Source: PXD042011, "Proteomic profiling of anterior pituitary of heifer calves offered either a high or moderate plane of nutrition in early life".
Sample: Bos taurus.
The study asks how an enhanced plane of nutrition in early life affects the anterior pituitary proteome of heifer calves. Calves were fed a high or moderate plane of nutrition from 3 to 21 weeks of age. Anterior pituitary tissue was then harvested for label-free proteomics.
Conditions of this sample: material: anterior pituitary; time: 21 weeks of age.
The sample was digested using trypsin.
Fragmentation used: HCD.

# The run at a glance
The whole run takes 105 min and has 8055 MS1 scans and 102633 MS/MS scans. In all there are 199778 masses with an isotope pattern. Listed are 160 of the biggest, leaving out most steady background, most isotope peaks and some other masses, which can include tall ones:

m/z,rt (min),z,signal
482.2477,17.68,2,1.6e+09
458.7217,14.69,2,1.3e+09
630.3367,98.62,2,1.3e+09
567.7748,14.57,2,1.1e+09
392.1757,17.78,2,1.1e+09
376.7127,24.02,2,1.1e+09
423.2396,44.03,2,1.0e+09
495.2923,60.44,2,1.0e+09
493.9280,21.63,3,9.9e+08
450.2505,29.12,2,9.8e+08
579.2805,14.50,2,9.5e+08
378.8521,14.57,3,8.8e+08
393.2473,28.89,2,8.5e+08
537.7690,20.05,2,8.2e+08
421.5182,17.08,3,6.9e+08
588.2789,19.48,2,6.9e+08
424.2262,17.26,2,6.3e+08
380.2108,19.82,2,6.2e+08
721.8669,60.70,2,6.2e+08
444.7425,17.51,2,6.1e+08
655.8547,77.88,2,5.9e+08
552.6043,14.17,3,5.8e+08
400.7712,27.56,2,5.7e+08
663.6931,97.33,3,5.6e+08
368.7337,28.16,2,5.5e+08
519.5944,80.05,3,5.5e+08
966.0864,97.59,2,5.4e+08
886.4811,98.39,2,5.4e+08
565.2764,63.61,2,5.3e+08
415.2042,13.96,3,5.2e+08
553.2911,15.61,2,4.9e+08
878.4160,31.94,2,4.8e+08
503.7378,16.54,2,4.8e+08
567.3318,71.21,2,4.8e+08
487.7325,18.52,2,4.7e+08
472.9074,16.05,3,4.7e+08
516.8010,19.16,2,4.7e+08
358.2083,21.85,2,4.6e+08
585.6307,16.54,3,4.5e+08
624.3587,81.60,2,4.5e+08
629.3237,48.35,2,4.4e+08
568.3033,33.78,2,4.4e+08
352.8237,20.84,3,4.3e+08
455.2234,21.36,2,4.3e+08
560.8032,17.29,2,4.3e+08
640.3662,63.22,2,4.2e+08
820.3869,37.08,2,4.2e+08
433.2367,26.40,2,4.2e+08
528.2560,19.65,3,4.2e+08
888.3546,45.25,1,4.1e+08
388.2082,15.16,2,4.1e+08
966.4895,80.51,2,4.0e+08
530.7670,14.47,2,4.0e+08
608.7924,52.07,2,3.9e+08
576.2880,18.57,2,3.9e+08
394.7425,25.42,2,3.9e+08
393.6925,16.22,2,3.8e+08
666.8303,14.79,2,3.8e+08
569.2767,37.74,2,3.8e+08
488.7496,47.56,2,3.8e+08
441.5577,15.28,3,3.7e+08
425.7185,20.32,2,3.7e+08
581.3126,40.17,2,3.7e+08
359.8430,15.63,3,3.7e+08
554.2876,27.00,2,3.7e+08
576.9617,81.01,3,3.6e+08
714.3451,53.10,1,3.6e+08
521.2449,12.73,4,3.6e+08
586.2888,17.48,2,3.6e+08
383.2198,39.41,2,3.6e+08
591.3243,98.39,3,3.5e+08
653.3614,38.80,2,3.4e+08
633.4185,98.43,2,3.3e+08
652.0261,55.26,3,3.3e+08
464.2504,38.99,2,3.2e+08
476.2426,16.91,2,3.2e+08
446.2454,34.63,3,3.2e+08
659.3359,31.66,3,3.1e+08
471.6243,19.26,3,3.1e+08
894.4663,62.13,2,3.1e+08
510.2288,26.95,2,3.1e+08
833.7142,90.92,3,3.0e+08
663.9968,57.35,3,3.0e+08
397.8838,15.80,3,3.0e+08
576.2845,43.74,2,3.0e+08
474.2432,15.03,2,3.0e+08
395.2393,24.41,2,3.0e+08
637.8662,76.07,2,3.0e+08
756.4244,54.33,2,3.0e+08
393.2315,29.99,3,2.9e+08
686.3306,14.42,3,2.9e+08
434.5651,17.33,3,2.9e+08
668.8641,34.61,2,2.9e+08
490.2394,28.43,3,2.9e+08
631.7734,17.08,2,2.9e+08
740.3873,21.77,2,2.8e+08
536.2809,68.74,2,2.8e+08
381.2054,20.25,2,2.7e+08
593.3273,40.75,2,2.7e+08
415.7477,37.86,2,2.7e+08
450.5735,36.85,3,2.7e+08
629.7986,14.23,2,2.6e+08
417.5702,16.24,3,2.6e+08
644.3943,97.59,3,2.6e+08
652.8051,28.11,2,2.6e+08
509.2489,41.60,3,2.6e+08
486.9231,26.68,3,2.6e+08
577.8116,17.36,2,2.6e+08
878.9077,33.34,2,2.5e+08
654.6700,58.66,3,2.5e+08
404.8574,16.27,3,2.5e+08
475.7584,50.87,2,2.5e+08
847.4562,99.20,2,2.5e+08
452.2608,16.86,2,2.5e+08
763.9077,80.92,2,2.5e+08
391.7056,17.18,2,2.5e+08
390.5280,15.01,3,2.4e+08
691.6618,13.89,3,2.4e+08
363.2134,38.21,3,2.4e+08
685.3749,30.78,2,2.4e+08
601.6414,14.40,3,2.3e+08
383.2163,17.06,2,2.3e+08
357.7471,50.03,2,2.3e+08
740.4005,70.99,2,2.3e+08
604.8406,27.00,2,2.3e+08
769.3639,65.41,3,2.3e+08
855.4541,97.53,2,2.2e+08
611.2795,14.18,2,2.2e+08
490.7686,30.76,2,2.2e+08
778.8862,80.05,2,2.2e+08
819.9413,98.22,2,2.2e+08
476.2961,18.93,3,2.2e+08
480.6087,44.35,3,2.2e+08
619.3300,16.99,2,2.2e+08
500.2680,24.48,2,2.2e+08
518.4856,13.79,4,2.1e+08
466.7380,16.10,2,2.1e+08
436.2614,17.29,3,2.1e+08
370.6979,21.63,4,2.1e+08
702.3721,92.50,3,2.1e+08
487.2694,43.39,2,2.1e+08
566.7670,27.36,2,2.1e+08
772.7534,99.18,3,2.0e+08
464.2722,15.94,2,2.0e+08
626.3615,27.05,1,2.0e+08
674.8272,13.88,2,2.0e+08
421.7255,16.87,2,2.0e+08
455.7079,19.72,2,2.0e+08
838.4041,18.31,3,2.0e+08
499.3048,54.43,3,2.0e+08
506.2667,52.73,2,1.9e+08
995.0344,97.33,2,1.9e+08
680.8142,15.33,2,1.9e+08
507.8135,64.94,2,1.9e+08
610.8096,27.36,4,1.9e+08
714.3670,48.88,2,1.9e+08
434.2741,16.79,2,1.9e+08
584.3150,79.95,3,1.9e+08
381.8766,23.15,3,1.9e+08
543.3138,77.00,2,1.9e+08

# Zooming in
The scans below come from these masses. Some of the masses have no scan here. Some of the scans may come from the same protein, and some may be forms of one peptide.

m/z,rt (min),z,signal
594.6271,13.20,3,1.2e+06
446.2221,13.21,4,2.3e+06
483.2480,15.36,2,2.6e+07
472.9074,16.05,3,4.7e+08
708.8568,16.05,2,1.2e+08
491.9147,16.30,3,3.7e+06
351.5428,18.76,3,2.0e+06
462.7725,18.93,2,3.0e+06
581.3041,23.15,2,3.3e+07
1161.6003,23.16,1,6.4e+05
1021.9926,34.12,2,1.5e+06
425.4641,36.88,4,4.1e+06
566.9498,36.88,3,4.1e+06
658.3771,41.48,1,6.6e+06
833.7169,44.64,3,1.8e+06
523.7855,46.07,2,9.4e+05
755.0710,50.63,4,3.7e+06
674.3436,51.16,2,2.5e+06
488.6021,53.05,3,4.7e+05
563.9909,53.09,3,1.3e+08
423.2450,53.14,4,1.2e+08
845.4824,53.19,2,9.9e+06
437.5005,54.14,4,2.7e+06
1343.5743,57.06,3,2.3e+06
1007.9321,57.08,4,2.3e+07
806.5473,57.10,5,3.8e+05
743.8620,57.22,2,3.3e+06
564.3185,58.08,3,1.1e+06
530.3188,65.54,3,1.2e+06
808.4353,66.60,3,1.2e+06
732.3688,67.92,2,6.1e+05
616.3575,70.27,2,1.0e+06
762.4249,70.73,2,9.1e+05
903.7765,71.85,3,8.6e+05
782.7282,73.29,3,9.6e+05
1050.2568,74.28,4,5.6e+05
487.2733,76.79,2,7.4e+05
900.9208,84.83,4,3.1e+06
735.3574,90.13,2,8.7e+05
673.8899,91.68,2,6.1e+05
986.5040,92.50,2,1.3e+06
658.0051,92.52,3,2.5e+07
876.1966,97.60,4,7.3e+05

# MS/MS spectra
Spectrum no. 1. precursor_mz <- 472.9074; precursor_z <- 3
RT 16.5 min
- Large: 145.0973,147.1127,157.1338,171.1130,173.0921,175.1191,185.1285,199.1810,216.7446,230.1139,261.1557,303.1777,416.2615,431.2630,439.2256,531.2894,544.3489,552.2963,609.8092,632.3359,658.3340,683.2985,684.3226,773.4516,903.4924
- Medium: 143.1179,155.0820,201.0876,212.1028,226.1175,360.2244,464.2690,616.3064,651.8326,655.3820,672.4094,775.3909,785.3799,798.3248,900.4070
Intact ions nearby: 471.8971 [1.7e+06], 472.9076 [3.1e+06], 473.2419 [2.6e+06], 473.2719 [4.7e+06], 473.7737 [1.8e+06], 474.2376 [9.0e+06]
Call: TPDRVSETDIQR
Confidence: 99%
Source protein: Neuroendocrine protein 7B2 (SCG5, Q2HJG0)
Peaks accounted for: 175.12 = y1+, 303.18 = y2+, 416.26 = y3+, 531.29 = y4+, 632.34 = y5+, 552.30 = y9++, 609.81 = y10++, 658.33 = y11++, 439.23 = y11+++, 785.38 = b7+, 171.11 = a2+

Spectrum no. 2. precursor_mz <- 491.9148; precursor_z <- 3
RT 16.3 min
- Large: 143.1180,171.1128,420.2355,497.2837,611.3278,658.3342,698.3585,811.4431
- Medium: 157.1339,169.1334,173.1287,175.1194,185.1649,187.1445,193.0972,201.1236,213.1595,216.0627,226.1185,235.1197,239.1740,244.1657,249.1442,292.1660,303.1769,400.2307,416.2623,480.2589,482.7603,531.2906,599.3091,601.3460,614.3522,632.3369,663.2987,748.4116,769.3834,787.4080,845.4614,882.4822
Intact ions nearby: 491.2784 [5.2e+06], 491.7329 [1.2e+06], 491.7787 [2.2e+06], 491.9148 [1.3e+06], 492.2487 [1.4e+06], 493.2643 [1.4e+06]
Call: (cam)-TPDRVSETDIQR
Confidence: 40%
Source protein: Neuroendocrine protein 7B2 (SCG5, Q2HJG0), if the peptide is right
Peaks accounted for: 175.12 = y1+, 303.18 = y2+, 416.26 = y3+, 531.29 = y4+, 632.34 = y5+, 658.33 = y11++

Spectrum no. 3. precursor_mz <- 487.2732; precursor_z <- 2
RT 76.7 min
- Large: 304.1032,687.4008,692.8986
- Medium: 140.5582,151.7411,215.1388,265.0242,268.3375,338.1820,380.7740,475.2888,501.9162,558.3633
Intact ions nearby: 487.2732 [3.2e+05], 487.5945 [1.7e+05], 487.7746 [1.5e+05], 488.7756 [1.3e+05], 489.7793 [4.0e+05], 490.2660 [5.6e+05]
Call: (ac)-MLELAVQK
Confidence: 90%
Source protein: 26S proteasome non-ATPase regulatory subunit 7 (PSMD7, Q3ZBD0)
Peaks accounted for: 558.36 = y5+, 687.40 = y6+

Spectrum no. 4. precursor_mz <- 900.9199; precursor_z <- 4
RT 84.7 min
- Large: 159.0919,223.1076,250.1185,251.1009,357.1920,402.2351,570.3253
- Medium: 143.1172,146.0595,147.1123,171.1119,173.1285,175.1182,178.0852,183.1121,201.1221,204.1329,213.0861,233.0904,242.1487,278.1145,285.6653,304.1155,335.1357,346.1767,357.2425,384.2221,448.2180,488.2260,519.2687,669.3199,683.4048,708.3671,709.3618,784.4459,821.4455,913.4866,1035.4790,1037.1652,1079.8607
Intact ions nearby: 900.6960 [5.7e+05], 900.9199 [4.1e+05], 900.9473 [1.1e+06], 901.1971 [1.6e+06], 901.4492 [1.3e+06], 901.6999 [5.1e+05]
Call: unassigned

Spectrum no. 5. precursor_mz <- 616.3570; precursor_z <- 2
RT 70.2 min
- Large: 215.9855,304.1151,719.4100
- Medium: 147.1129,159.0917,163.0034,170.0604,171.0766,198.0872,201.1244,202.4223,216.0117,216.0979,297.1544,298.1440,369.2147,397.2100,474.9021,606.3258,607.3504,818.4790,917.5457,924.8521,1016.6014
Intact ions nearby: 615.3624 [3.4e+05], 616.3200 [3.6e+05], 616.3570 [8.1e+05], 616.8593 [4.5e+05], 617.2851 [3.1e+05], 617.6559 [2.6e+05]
Call: QSVVVLMGSLAK
Confidence: 99%
Source protein: Stalled ribosome sensor GCN1 (GCN1, A0A3Q1N191)
Peaks accounted for: 147.11 = y1+, 606.33 = y6+, 719.41 = y7+, 818.48 = y8+, 917.55 = y9+, 216.10 = b2+, 201.12 = y2-NH3+, 198.09 = b2-H2O+, 297.15 = b3-H2O+, 397.21 = b4-NH3+, 607.35 = p-H2O++

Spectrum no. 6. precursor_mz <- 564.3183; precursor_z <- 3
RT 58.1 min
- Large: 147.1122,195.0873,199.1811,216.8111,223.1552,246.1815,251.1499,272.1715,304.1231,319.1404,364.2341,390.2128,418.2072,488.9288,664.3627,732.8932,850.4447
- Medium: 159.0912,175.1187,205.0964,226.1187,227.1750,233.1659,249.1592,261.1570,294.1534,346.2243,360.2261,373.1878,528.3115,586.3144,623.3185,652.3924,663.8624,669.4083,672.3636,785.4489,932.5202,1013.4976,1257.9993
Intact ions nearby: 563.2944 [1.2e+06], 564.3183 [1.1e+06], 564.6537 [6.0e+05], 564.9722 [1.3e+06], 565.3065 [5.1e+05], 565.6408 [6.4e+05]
Call: LLHGVMEQ(deam)LGIARPR
Confidence: 80%
Source protein: Neuroendocrine protein 7B2 (SCG5, Q2HJG0), if the peptide is right
Peaks accounted for: 175.12 = y1+, 272.17 = y2+, 669.41 = y6+, 586.31 = y10++, 664.36 = y12++, 732.89 = y13++, 488.93 = y13+++, 227.18 = b2+, 364.23 = b3+, 652.39 = y6-NH3+, 346.22 = b3-H2O+, 199.18 = a2+, 294.15 = internal HGV

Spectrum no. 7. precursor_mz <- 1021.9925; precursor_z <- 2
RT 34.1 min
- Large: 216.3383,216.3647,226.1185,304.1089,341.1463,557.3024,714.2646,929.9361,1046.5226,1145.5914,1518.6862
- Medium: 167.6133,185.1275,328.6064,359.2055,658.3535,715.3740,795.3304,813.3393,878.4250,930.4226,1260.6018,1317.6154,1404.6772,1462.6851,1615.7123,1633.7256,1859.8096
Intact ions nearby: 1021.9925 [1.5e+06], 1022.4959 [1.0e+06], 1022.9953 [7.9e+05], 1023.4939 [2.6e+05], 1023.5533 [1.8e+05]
Call: unassigned

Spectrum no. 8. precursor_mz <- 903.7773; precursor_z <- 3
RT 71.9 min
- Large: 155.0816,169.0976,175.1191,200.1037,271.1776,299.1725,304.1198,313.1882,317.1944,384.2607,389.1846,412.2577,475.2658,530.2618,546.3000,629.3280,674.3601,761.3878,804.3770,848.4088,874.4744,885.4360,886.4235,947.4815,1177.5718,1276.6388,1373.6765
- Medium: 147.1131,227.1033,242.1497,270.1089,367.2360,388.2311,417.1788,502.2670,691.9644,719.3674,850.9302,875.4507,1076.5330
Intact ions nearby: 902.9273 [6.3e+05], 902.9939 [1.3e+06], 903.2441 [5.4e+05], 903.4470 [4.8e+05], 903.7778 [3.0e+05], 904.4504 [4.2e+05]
Call: GAAVLPTVGEGYGYGPESELSQASAAAR picked at isotope +1
Confidence: 90%
Source protein: a variant or close relative of RNA-binding protein 4 (RBM4, Q3MHX3)
Peaks accounted for: 175.12 = y1+, 317.19 = y3+, 388.23 = y4+, 475.27 = y5+, 546.30 = y6+, 674.36 = y7+, 761.39 = y8+, 874.47 = y9+, 502.27 = y10++, 1373.68 = y14+, 200.10 = b3+, 299.17 = b4+, 412.26 = b5+, 271.18 = a4+, 384.26 = a5+, 155.08 = internal GP, 227.10 = internal PE, 242.15 = internal AAV

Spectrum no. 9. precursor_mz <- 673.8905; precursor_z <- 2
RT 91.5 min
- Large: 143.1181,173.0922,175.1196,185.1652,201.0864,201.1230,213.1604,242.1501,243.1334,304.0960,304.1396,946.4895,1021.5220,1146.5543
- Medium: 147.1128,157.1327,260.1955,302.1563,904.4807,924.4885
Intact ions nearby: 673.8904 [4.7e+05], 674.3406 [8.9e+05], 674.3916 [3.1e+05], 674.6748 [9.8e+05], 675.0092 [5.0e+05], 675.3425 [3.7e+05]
Call: unknown

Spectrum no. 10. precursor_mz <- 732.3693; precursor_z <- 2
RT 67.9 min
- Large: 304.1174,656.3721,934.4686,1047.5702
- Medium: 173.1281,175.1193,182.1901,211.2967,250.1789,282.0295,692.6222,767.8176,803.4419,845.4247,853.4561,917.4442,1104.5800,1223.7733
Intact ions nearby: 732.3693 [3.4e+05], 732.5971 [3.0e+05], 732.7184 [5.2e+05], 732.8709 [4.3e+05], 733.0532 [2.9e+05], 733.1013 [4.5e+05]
Call: SNTGGLMFPVVEGR
Confidence: 90%
Source protein: Phosphatidylinositol glycan anchor biosynthesis class G (PIGG, A0AAF6DLK5)
Peaks accounted for: 175.12 = y1+, 656.37 = y6+, 803.44 = y7+, 934.47 = y8+, 1047.57 = y9+, 1104.58 = y10+, 917.44 = y8-NH3+

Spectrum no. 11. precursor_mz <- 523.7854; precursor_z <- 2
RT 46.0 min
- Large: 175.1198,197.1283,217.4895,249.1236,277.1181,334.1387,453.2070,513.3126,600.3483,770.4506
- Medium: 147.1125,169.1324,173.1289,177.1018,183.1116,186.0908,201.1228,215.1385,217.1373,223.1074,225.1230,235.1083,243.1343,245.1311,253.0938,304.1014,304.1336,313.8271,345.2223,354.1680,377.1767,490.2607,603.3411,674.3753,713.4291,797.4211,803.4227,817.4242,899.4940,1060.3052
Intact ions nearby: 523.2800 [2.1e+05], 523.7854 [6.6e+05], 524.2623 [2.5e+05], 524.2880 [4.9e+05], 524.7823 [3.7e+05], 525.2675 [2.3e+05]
Call: FEGLSPLQR
Confidence: 99%
Source protein: BolA-like protein 1 (BOLA1, Q3T138)
Peaks accounted for: 175.12 = y1+, 513.31 = y4+, 600.35 = y5+, 713.43 = y6+, 770.45 = y7+, 899.49 = y8+, 277.12 = b2+, 334.14 = b3+, 249.12 = a2+, 173.13 = internal LS-CO, 183.11 = internal LS-H2O, 201.12 = internal LS

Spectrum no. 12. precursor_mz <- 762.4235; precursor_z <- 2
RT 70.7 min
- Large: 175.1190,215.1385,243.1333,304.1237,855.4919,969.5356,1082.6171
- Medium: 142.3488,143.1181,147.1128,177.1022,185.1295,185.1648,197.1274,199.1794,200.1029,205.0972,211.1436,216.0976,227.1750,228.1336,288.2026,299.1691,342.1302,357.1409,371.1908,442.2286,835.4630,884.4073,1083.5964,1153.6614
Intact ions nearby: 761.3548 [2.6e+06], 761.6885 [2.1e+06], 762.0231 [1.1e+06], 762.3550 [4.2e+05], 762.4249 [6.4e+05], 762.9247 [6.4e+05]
Call: LEQALNPEVLELR
Confidence: 99%
Source protein: BolA-like protein 1 (BOLA1, Q3T138)
Peaks accounted for: 175.12 = y1+, 288.20 = y2+, 855.49 = y7+, 969.54 = y8+, 1082.62 = y9+, 1153.66 = y10+, 243.13 = b2+, 371.19 = b3+, 442.23 = b4+, 215.14 = a2+, 185.13 = internal AL, 200.10 = internal QA, 228.13 = internal LN, 299.17 = internal ALN

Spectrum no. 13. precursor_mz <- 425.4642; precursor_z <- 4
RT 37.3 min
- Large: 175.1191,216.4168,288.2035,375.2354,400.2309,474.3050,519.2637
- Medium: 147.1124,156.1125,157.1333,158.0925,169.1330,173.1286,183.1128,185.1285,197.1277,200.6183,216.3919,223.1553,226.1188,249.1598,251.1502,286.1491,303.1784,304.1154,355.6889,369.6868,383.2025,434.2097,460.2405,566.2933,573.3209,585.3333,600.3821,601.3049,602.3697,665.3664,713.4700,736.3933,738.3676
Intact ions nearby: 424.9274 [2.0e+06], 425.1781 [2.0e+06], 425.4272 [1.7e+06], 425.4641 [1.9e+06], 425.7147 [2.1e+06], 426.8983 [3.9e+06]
Call: ARFPEHELGFDPQR
Confidence: 99%
Source protein: Hypoxia up-regulated protein 1 (HYOU1, A0A3Q1MJM1)
Peaks accounted for: 175.12 = y1+, 303.18 = y2+, 400.23 = y3+, 200.62 = y3++, 601.30 = b5+, 738.37 = b6+, 369.69 = b6++, 434.21 = b7++, 519.26 = b9++, 158.09 = y1-NH3+, 286.15 = y2-NH3+, 383.20 = y3-NH3+, 226.12 = internal PQ

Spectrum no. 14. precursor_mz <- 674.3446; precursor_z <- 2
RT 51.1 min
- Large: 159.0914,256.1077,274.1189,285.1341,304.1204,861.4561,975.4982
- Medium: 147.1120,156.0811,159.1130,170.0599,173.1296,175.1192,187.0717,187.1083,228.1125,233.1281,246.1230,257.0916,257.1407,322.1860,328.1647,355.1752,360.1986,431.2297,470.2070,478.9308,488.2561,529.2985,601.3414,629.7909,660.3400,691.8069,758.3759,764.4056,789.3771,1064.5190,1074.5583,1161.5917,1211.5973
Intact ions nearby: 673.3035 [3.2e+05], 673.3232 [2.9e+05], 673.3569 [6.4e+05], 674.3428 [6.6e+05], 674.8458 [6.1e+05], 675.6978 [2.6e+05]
Call: WSVNPYLQGQR
Confidence: 99%
Source protein: a variant or close relative of Neuroendocrine protein 7B2 (SCG5, Q2HJG0)
Peaks accounted for: 175.12 = y1+, 360.20 = y3+, 488.26 = y4+, 601.34 = y5+, 764.41 = y6+, 861.46 = y7+, 431.23 = y7++, 975.50 = y8+, 1074.56 = y9+, 1161.59 = y10+, 274.12 = b2+, 256.11 = b2-H2O+, 355.18 = b3-H2O+, 470.21 = b4-NH3+, 246.12 = a2+, 159.11 = internal SV-CO, 187.11 = internal SV, 159.09 = imm. W

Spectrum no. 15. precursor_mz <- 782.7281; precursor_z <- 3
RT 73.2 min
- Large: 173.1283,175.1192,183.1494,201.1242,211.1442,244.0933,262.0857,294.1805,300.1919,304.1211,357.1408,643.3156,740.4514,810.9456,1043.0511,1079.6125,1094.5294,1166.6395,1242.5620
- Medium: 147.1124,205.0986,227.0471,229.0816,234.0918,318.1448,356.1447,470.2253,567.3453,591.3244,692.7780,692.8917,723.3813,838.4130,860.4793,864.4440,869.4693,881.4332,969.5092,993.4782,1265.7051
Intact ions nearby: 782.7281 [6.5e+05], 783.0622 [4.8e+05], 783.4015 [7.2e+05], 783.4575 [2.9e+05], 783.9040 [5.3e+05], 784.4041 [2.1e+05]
Call: TC(cam)FSMVPAVQQELDARPQLR
Confidence: 90%
Source protein: Isochorismatase domain-containing protein 2 (ISOC2, Q32KX0)
Peaks accounted for: 175.12 = y1+, 740.45 = y6+, 810.95 = y14++, 860.48 = y15++, 969.51 = y17++, 1043.05 = y18++, 262.09 = b2+, 234.09 = a2+

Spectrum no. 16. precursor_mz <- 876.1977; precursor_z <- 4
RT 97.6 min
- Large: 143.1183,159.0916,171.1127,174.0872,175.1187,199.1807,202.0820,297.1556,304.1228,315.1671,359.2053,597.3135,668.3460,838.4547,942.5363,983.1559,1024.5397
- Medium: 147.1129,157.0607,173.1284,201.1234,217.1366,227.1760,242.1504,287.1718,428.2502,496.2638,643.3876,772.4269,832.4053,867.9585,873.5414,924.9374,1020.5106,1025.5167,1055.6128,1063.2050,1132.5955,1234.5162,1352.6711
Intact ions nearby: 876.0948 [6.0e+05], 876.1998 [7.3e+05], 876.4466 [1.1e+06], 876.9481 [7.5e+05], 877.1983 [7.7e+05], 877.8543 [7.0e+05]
Call: NSILQGSVHTGFSLLVQGHMEELWGLATHPSR
Confidence: 90%
Source protein: EMAP like 2 (EML2, A0A3Q1LJU5)
Peaks accounted for: 175.12 = y1+, 359.21 = y3+, 496.26 = y4+, 597.31 = y5+, 668.35 = y6+, 838.45 = y8+, 1024.54 = y9+, 832.41 = y14++, 924.94 = y16++, 1025.52 = y28+++, 1063.21 = y29+++, 202.08 = b2+, 315.17 = b3+, 428.25 = b4+, 297.16 = b3-H2O+, 1020.51 = b10-NH3+, 1352.67 = b25-NH3++, 174.09 = a2+, 287.17 = a3+, 143.12 = internal GL-CO, 171.11 = internal GL, 173.13 = internal SI-CO, 199.18 = internal IL-CO, 201.12 = internal SI, 227.18 = internal IL, 242.15 = internal LQ, 159.09 = imm. W

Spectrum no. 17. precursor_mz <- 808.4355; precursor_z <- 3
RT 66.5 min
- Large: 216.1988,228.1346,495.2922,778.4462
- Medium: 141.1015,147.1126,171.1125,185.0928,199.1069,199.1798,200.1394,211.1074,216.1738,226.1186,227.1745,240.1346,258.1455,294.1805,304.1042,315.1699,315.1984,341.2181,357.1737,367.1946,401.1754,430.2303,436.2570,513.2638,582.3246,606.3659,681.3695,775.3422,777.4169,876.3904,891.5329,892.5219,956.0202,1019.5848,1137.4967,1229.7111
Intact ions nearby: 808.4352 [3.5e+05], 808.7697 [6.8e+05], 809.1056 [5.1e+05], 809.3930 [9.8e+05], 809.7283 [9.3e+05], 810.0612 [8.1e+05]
Call: NLSPTPAGSSQGPPLQIPVSPGPPK
Confidence: 99%
Source protein: Endoplasmic reticulum junction formation protein lunapark (LNPK, F6RBJ1)
Peaks accounted for: 147.11 = y1+, 341.22 = y3+, 171.11 = y3++, 495.29 = y5+, 582.32 = y6+, 778.45 = y8+, 891.53 = y9+, 1019.58 = y10+, 956.02 = y20++, 228.13 = b2+, 315.17 = b3+, 513.26 = b5+, 606.37 = y12-H2O++, 211.11 = b2-NH3+, 200.14 = a2+, 185.09 = internal SP, 199.11 = internal PT, 226.12 = internal PAG, 367.19 = internal PTPA, 436.26 = internal PPLQ

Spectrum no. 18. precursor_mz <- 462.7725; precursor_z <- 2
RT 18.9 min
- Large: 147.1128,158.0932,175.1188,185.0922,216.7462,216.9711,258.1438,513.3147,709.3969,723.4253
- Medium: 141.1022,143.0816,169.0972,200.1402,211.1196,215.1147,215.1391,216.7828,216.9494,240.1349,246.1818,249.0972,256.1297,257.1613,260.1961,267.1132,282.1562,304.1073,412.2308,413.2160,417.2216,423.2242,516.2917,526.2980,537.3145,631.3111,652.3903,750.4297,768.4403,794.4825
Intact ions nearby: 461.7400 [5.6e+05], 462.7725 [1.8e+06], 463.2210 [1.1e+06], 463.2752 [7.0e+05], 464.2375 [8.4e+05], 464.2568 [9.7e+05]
Call: (ac)-AAARPALGR
Confidence: 95%
Source protein: Isochorismatase domain-containing protein 2 (ISOC2, Q32KX0)
Peaks accounted for: 175.12 = y1+, 513.31 = y5+, 257.16 = y5++, 185.09 = b2+, 256.13 = b3+, 412.23 = b4+, 750.43 = b8+, 158.09 = y1-NH3+, 215.11 = y2-NH3+, 652.39 = y6-NH3+, 723.43 = y7-NH3+

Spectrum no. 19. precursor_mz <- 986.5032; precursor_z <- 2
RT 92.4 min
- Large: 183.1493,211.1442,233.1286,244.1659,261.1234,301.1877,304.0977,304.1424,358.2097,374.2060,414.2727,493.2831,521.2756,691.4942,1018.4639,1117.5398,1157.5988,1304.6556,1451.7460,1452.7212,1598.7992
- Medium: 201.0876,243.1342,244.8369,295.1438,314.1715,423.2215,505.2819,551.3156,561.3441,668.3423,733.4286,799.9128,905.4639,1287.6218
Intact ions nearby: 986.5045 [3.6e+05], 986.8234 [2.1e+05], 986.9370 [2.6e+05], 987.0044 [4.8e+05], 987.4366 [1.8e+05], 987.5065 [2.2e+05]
Call: YPIFFFGTHETAFLGPK
Confidence: 99%
Source protein: Hepatoma-derived growth factor-related protein 2 (HDGFL2, F1MT65)
Peaks accounted for: 244.17 = y2+, 301.19 = y3+, 414.27 = y4+, 561.34 = y5+, 733.43 = y7+, 1157.60 = y11+, 1304.66 = y12+, 1451.75 = y13+, 1598.80 = y14+, 799.91 = y14++, 261.12 = b2+, 374.21 = b3+, 521.28 = b4+, 668.34 = b5+, 423.22 = y8-NH3++, 1287.62 = y12-NH3+, 233.13 = a2+, 493.28 = a4+, 183.15 = internal PI-CO, 211.14 = internal PI, 295.14 = internal FF, 505.28 = internal PIFF

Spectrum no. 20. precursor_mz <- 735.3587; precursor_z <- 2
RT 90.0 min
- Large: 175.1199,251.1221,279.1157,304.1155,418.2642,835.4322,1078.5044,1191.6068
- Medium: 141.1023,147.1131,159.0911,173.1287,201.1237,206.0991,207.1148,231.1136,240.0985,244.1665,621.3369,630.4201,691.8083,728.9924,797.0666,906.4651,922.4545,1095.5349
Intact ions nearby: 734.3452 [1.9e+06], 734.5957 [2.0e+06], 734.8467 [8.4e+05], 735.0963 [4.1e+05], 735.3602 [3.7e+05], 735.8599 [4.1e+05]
Call: MFLGDAVDVFEAR
Confidence: 99%
Source protein: Nucleoporin 58 (NUP58, A0AAA9SB14)
Peaks accounted for: 175.12 = y1+, 621.34 = y5+, 835.43 = y7+, 906.47 = y8+, 1078.50 = y10+, 1191.61 = y11+, 279.12 = b2+, 1095.53 = b10+, 251.12 = a2+

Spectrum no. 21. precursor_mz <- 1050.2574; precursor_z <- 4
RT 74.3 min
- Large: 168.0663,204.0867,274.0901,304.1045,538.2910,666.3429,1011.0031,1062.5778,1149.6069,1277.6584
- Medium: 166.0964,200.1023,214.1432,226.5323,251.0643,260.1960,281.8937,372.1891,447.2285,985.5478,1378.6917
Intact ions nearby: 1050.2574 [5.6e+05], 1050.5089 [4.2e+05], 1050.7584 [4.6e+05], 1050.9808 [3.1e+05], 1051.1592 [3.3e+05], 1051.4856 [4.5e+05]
Call: TAQALAQLAAQHSQSGTTTTSSWDMGSTTQSPSLVQYDLK picked at isotope +1
Confidence: 60%
Source protein: Ubiquitin associated protein 2 like (UBAP2L, A0AAA9TFY7), if the peptide is right
Peaks accounted for: 260.20 = y2+, 538.29 = y4+, 666.34 = y5+, 1062.58 = y9+, 1149.61 = y10+, 1277.66 = y11+, 372.19 = b4+, 200.10 = internal AQ

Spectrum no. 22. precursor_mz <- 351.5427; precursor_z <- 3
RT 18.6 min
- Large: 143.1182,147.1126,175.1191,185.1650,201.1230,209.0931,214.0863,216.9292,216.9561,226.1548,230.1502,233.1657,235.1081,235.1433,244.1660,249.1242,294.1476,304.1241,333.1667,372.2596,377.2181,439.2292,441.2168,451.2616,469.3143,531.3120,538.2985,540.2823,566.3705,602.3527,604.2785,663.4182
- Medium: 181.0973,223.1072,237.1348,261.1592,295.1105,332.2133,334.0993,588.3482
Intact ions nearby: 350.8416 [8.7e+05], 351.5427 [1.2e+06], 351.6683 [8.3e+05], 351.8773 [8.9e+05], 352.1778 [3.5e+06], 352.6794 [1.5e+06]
Call: IFEPPPPKK
Confidence: 95%
Source protein: ATP-dependent RNA helicase DHX15 (DHX15, A5D7D9)
Peaks accounted for: 147.11 = y1+, 372.26 = y3+, 469.31 = y4+, 566.37 = y5+, 663.42 = y6+, 332.21 = y6++, 261.16 = b2+, 233.17 = a2+

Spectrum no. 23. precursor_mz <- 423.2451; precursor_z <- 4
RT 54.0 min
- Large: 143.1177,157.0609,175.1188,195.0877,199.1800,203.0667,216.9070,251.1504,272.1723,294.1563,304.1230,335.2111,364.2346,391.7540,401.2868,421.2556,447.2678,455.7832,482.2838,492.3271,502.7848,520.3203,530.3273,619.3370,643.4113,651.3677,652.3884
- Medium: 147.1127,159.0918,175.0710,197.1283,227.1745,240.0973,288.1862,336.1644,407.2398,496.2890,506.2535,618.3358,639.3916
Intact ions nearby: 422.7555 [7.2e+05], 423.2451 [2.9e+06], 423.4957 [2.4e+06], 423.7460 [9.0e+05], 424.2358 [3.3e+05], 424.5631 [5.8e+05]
Call: LLHGVMEQLGIARPR
Confidence: 99%
Source protein: Neuroendocrine protein 7B2 (SCG5, Q2HJG0)
Peaks accounted for: 175.12 = y1+, 272.17 = y2+, 335.21 = y6++, 391.75 = y7++, 455.78 = y8++, 227.17 = b2+, 364.23 = b3+, 421.26 = b4+, 520.32 = b5+, 651.37 = b6+, 482.28 = y4-NH3+, 652.39 = y6-NH3+, 447.27 = y8-NH3++, 199.18 = a2+, 492.33 = a5+, 195.09 = internal HG, 251.15 = internal LH, 294.16 = internal HGV, 407.24 = internal LHGV

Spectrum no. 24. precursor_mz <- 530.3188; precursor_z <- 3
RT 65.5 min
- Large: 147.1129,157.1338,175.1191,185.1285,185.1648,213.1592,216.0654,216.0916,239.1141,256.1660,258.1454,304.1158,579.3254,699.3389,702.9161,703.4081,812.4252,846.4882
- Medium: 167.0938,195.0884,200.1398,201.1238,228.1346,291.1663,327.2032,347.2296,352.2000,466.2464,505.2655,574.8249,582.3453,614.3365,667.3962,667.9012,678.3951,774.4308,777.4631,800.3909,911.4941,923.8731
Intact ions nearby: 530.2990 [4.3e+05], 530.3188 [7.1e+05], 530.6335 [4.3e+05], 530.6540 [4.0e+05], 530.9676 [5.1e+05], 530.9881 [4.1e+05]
Call: ALAAVLLSRPWHVR
Confidence: 90%
Source protein: Stalled ribosome sensor GCN1 (GCN1, A0A3Q1N191)
Peaks accounted for: 175.12 = y1+, 582.35 = y9++, 667.40 = y11++, 702.92 = y12++, 185.13 = b2+, 256.17 = b3+, 327.20 = b4+, 157.13 = a2+, 667.90 = y11++ isotope

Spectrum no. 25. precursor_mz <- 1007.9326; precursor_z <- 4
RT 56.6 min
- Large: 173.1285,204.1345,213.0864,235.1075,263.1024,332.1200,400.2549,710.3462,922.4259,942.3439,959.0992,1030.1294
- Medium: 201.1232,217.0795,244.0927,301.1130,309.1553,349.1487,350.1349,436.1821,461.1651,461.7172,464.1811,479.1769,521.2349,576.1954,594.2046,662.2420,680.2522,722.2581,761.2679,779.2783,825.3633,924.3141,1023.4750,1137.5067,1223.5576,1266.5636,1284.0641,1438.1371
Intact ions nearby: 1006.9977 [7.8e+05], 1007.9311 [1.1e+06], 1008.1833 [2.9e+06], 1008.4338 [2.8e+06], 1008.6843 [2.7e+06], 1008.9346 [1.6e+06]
Call: DFSEDQGYPDPPNPC(cam)PVGKTDDGC(cam)LENTPDTAEFSR picked at isotope +1
Confidence: 85%
Could also be: DFSEDQGYPDPPN(deam)PC(cam)PVGKTDDGC(cam)LENTPDTAEFSR 5%
Source protein: Neuroendocrine protein 7B2 (SCG5, Q2HJG0)
Fragments explained for the leading candidate: 710.35 = y6+, 922.43 = y8+, 461.72 = y8++, 1023.48 = y9+, 1137.51 = y10+, 1266.56 = y11+, 263.10 = b2+, 350.13 = b3+, 479.18 = b4+, 594.20 = b5+, 722.26 = b6+, 779.28 = b7+, 942.34 = b8+, 521.23 = y4-NH3+, 332.12 = b3-H2O+, 461.17 = b4-H2O+, 576.20 = b5-H2O+, 761.27 = b7-H2O+, 235.11 = a2+, 213.09 = internal PD, 217.08 = internal SE, 244.09 = internal DQ, 301.11 = internal DQG, 309.16 = internal PPN, 349.15 = internal QGY

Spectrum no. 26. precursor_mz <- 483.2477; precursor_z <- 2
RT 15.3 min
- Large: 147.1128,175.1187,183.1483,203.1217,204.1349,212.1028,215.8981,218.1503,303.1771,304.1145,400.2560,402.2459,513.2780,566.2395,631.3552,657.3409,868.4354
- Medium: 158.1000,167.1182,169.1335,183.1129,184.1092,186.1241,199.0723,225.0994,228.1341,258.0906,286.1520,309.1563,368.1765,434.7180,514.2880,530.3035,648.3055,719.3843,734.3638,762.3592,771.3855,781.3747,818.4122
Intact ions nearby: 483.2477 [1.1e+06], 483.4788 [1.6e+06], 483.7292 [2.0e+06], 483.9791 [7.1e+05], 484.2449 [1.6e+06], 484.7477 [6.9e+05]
Call: PPNPC(cam)PVGK
Confidence: 99%
Source protein: Neuroendocrine protein 7B2 (SCG5, Q2HJG0)
Peaks accounted for: 147.11 = y1+, 204.13 = y2+, 400.26 = y4+, 657.34 = y6+, 771.39 = y7+, 868.44 = y8+, 434.72 = y8++, 309.16 = b3+, 566.24 = b5+, 762.36 = b7+, 186.12 = y2-H2O+, 167.12 = a2+, 734.36 = a7+

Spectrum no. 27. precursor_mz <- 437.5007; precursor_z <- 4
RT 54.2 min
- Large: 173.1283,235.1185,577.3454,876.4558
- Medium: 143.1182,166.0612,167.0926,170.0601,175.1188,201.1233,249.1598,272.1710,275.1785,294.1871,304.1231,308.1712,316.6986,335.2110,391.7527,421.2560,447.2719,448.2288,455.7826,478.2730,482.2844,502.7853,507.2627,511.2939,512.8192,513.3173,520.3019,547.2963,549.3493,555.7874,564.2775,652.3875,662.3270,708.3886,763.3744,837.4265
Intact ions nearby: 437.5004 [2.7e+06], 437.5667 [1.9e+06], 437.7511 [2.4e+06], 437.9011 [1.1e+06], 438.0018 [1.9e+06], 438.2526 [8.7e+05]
Against scan 23, this peptide measures about 57.02 Da heavier. Recurring here: that scan's y1+, y2+, y6++, y7++ and y8++. Shifted by that mass: that scan's b3+ to 421.26, b4+ to 478.27, b5+ to 577.35, b6+ to 708.39.
Call: (cam)-LLHGVMEQLGIARPR
Confidence: 65%
Could also be: LLH(cam)GVMEQLGIARPR 10%
Source protein: Neuroendocrine protein 7B2 (SCG5, Q2HJG0), if the peptide is right
Fragments explained for the leading candidate: 175.12 = y1+, 272.17 = y2+, 335.21 = y6++, 391.75 = y7++, 455.78 = y8++, 520.30 = y9++, 421.26 = b3+, 478.27 = b4+, 577.35 = b5+, 708.39 = b6+, 837.43 = b7+, 482.28 = y4-NH3+, 652.39 = y6-NH3+, 447.27 = y8-NH3++, 511.29 = y9-H2O++, 143.12 = a1+, 549.35 = a5+, 308.17 = internal LHG

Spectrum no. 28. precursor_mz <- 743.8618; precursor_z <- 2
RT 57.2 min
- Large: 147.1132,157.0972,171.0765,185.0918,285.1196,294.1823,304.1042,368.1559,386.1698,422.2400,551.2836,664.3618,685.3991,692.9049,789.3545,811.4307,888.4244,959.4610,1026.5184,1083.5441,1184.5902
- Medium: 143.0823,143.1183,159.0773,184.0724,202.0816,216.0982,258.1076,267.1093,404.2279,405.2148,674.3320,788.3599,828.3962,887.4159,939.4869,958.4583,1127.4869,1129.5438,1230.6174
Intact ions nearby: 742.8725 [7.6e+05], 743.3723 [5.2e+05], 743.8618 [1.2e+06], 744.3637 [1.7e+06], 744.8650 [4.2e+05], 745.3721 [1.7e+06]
Call: GGSTTGSQFLEQFK
Confidence: 99%
Source protein: Ubiquitin associated protein 2 like (UBAP2L, A0AAA9TFY7)
Peaks accounted for: 147.11 = y1+, 294.18 = y2+, 422.24 = y3+, 551.28 = y4+, 664.36 = y5+, 811.43 = y6+, 939.49 = y7+, 1026.52 = y8+, 1083.54 = y9+, 1184.59 = y10+, 202.08 = b3+, 404.23 = y3-H2O+, 405.21 = y3-NH3+, 184.07 = b3-H2O+, 285.12 = b4-H2O+, 386.17 = b5-H2O+, 159.08 = internal TG, 216.10 = internal SQ, 258.11 = internal EQ

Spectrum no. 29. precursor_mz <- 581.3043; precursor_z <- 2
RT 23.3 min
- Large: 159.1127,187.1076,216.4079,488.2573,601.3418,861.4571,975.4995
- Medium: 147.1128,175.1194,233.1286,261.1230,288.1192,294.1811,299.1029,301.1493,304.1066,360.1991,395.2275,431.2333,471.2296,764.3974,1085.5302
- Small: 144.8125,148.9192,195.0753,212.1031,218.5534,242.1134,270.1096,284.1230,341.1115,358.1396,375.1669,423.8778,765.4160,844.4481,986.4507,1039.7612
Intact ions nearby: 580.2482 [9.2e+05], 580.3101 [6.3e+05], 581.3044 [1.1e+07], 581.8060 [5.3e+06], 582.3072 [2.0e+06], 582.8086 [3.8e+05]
Relative to scan 14, the neutral mass is about 186.08 Da lighter. The peaks in common include that scan's y1+, y3+, y4+, y5+, y6+, y7+, y7++ and y8+.
Call: SVNPYLQGQR
Confidence: 99%
Source protein: Neuroendocrine protein 7B2 (SCG5, Q2HJG0)
Peaks accounted for: 175.12 = y1+, 360.20 = y3+, 488.26 = y4+, 601.34 = y5+, 764.40 = y6+, 861.46 = y7+, 431.23 = y7++, 975.50 = y8+, 187.11 = b2+, 301.15 = b3+, 471.23 = y4-NH3+, 284.12 = b3-NH3+, 159.11 = a2+, 212.10 = internal NP, 233.13 = internal PY-CO, 261.12 = internal PY, 375.17 = internal NPY

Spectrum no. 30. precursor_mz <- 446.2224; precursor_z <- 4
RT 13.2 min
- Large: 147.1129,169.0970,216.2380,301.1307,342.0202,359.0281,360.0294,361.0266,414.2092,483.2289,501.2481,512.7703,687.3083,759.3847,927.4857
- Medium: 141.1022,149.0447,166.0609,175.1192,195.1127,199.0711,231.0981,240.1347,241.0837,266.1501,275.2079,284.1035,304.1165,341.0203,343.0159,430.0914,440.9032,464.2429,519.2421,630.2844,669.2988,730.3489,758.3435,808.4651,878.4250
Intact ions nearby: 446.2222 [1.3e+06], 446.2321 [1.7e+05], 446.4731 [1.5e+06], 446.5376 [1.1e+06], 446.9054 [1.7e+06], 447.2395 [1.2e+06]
Call: REAGSEGAPPAPEEEKK
Confidence: 99%
Source protein: Hypoxia up-regulated protein 1 (HYOU1, A0A3Q1MJM1)
Peaks accounted for: 147.11 = y1+, 275.21 = y2+, 759.38 = y6+, 927.49 = y8+, 464.24 = y8++, 512.77 = y9++, 414.21 = b4+, 630.28 = b6+, 687.31 = b7+, 758.34 = b8+, 483.23 = b5-H2O+, 669.30 = b7-H2O+, 730.35 = a8+, 266.15 = internal APP

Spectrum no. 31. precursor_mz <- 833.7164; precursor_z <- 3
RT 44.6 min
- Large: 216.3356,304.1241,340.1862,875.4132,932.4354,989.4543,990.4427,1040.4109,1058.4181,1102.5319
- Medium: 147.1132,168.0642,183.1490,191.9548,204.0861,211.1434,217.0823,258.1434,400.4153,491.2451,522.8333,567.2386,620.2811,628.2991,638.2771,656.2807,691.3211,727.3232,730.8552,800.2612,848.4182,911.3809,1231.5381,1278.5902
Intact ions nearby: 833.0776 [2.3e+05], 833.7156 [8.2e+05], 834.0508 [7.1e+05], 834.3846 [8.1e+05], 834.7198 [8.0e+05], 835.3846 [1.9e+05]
Call: ETAGPEAADSEPLELGGP(ox)AAESEQK
Confidence: 40%
Source protein: Hypoxia up-regulated protein 1 (HYOU1, A0A3Q1MJM1), if the peptide is right
Peaks accounted for: 147.11 = y1+, 491.25 = y4+, 620.28 = y5+, 691.32 = y6+, 875.41 = y8+, 932.44 = y9+, 989.45 = y10+, 1102.53 = y11+, 656.28 = b7+, 727.32 = b8+, 1058.42 = b11+, 258.14 = y2-NH3+, 567.24 = b6-H2O+, 638.28 = b7-H2O+, 911.38 = b10-H2O+, 1040.41 = b11-H2O+, 183.15 = internal PL-CO, 211.14 = internal PL, 217.08 = internal SE, 340.19 = internal EPL

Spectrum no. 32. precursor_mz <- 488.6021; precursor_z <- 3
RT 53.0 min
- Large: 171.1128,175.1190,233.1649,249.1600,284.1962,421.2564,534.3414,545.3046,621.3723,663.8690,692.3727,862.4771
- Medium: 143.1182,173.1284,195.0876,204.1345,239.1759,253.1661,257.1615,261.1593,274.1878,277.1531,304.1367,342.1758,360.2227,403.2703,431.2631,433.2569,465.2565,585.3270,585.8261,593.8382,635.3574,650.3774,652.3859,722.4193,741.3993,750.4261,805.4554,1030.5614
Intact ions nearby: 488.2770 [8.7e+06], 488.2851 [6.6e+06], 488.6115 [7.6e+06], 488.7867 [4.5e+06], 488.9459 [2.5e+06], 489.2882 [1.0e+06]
Call: HGVMEQLGIARPR
Confidence: 75%
Source protein: Neuroendocrine protein 7B2 (SCG5, Q2HJG0), if the peptide is right
Peaks accounted for: 175.12 = y1+, 585.83 = y10++, 635.36 = y11++, 663.87 = y12++, 195.09 = b2+, 652.39 = y6-NH3+

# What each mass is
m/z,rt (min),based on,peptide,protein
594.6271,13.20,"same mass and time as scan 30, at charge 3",REAGSEGAPPAPEEEKK,HYOU1
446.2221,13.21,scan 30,REAGSEGAPPAPEEEKK,HYOU1
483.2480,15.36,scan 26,PPNPC(cam)PVGK,SCG5
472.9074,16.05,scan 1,TPDRVSETDIQR,SCG5
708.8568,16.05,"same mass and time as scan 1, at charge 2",TPDRVSETDIQR,SCG5
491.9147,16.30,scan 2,(cam)-TPDRVSETDIQR (only a guess),"SCG5, if the peptide is right"
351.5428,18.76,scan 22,IFEPPPPKK,DHX15
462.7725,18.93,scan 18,(ac)-AAARPALGR,ISOC2
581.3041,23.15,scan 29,SVNPYLQGQR,SCG5
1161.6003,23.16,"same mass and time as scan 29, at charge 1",SVNPYLQGQR,SCG5
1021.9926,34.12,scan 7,unknown,-
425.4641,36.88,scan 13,ARFPEHELGFDPQR,HYOU1
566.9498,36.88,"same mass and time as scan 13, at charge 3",ARFPEHELGFDPQR,HYOU1
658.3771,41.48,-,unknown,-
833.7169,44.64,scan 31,ETAGPEAADSEPLELGGP(ox)AAESEQK (only a guess),"HYOU1, if the peptide is right"
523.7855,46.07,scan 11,FEGLSPLQR,BOLA1
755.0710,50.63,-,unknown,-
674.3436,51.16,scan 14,WSVNPYLQGQR,a variant or close relative of SCG5
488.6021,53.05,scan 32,HGVMEQLGIARPR (uncertain),"SCG5, if the peptide is right"
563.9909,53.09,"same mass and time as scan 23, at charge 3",LLHGVMEQLGIARPR,SCG5
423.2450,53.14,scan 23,LLHGVMEQLGIARPR,SCG5
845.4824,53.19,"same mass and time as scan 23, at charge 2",LLHGVMEQLGIARPR,SCG5
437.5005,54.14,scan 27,(cam)-LLHGVMEQLGIARPR (uncertain),"SCG5, if the peptide is right"
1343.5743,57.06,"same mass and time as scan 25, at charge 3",DFSEDQGYPDPPNPC(cam)PVGKTDDGC(cam)LENTPDTAEFSR picked at isotope +1,SCG5
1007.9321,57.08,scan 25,DFSEDQGYPDPPNPC(cam)PVGKTDDGC(cam)LENTPDTAEFSR picked at isotope +1,SCG5
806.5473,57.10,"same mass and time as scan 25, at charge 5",DFSEDQGYPDPPNPC(cam)PVGKTDDGC(cam)LENTPDTAEFSR picked at isotope +1,SCG5
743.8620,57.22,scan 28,GGSTTGSQFLEQFK,UBAP2L
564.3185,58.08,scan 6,LLHGVMEQ(deam)LGIARPR (uncertain),"SCG5, if the peptide is right"
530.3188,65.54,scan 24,ALAAVLLSRPWHVR,GCN1
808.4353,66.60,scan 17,NLSPTPAGSSQGPPLQIPVSPGPPK,LNPK
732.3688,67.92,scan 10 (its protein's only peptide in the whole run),SNTGGLMFPVVEGR,PIGG (rests on one peptide)
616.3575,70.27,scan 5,QSVVVLMGSLAK,GCN1
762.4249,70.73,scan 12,LEQALNPEVLELR,BOLA1
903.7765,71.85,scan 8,GAAVLPTVGEGYGYGPESELSQASAAAR picked at isotope +1,a variant or close relative of RBM4
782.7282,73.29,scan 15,TC(cam)FSMVPAVQQELDARPQLR,ISOC2
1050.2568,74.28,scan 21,TAQALAQLAAQHSQSGTTTTSSWDMGSTTQSPSLVQYDLK picked at isotope +1 (uncertain),"UBAP2L, if the peptide is right"
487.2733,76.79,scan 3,(ac)-MLELAVQK,PSMD7
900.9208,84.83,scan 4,unknown,-
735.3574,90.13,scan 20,MFLGDAVDVFEAR,NUP58
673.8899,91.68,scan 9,unknown,-
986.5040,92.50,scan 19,YPIFFFGTHETAFLGPK,HDGFL2
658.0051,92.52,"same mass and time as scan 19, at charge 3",YPIFFFGTHETAFLGPK,HDGFL2
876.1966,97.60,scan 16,NSILQGSVHTGFSLLVQGHMEELWGLATHPSR,EML2

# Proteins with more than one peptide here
- Scans 1, 14, 23, 25, 26 and 29: 6 peptides of Neuroendocrine protein 7B2 (SCG5, Q2HJG0) or of its close relatives. Scans 2, 6, 27 and 32 may belong here too.
- Scans 5 and 24: 2 peptides of Stalled ribosome sensor GCN1 (GCN1, A0A3Q1N191). These scans cover residues 582-595 and 1331-1342 of its 2685 residues.
- Scans 11 and 12: 2 peptides of BolA-like protein 1 (BOLA1, Q3T138). These scans cover residues 40-52 and 77-85 of its 135 residues.
- Scans 13 and 30: 2 peptides of Hypoxia up-regulated protein 1 (HYOU1, A0A3Q1MJM1). These scans cover residues 165-178 and 717-733 of its 1049 residues. Scan 31 may belong here too.
- Scans 15 and 18: 2 peptides of Isochorismatase domain-containing protein 2 (ISOC2, Q32KX0). These scans cover residues 2-10 and 82-101 of its 204 residues.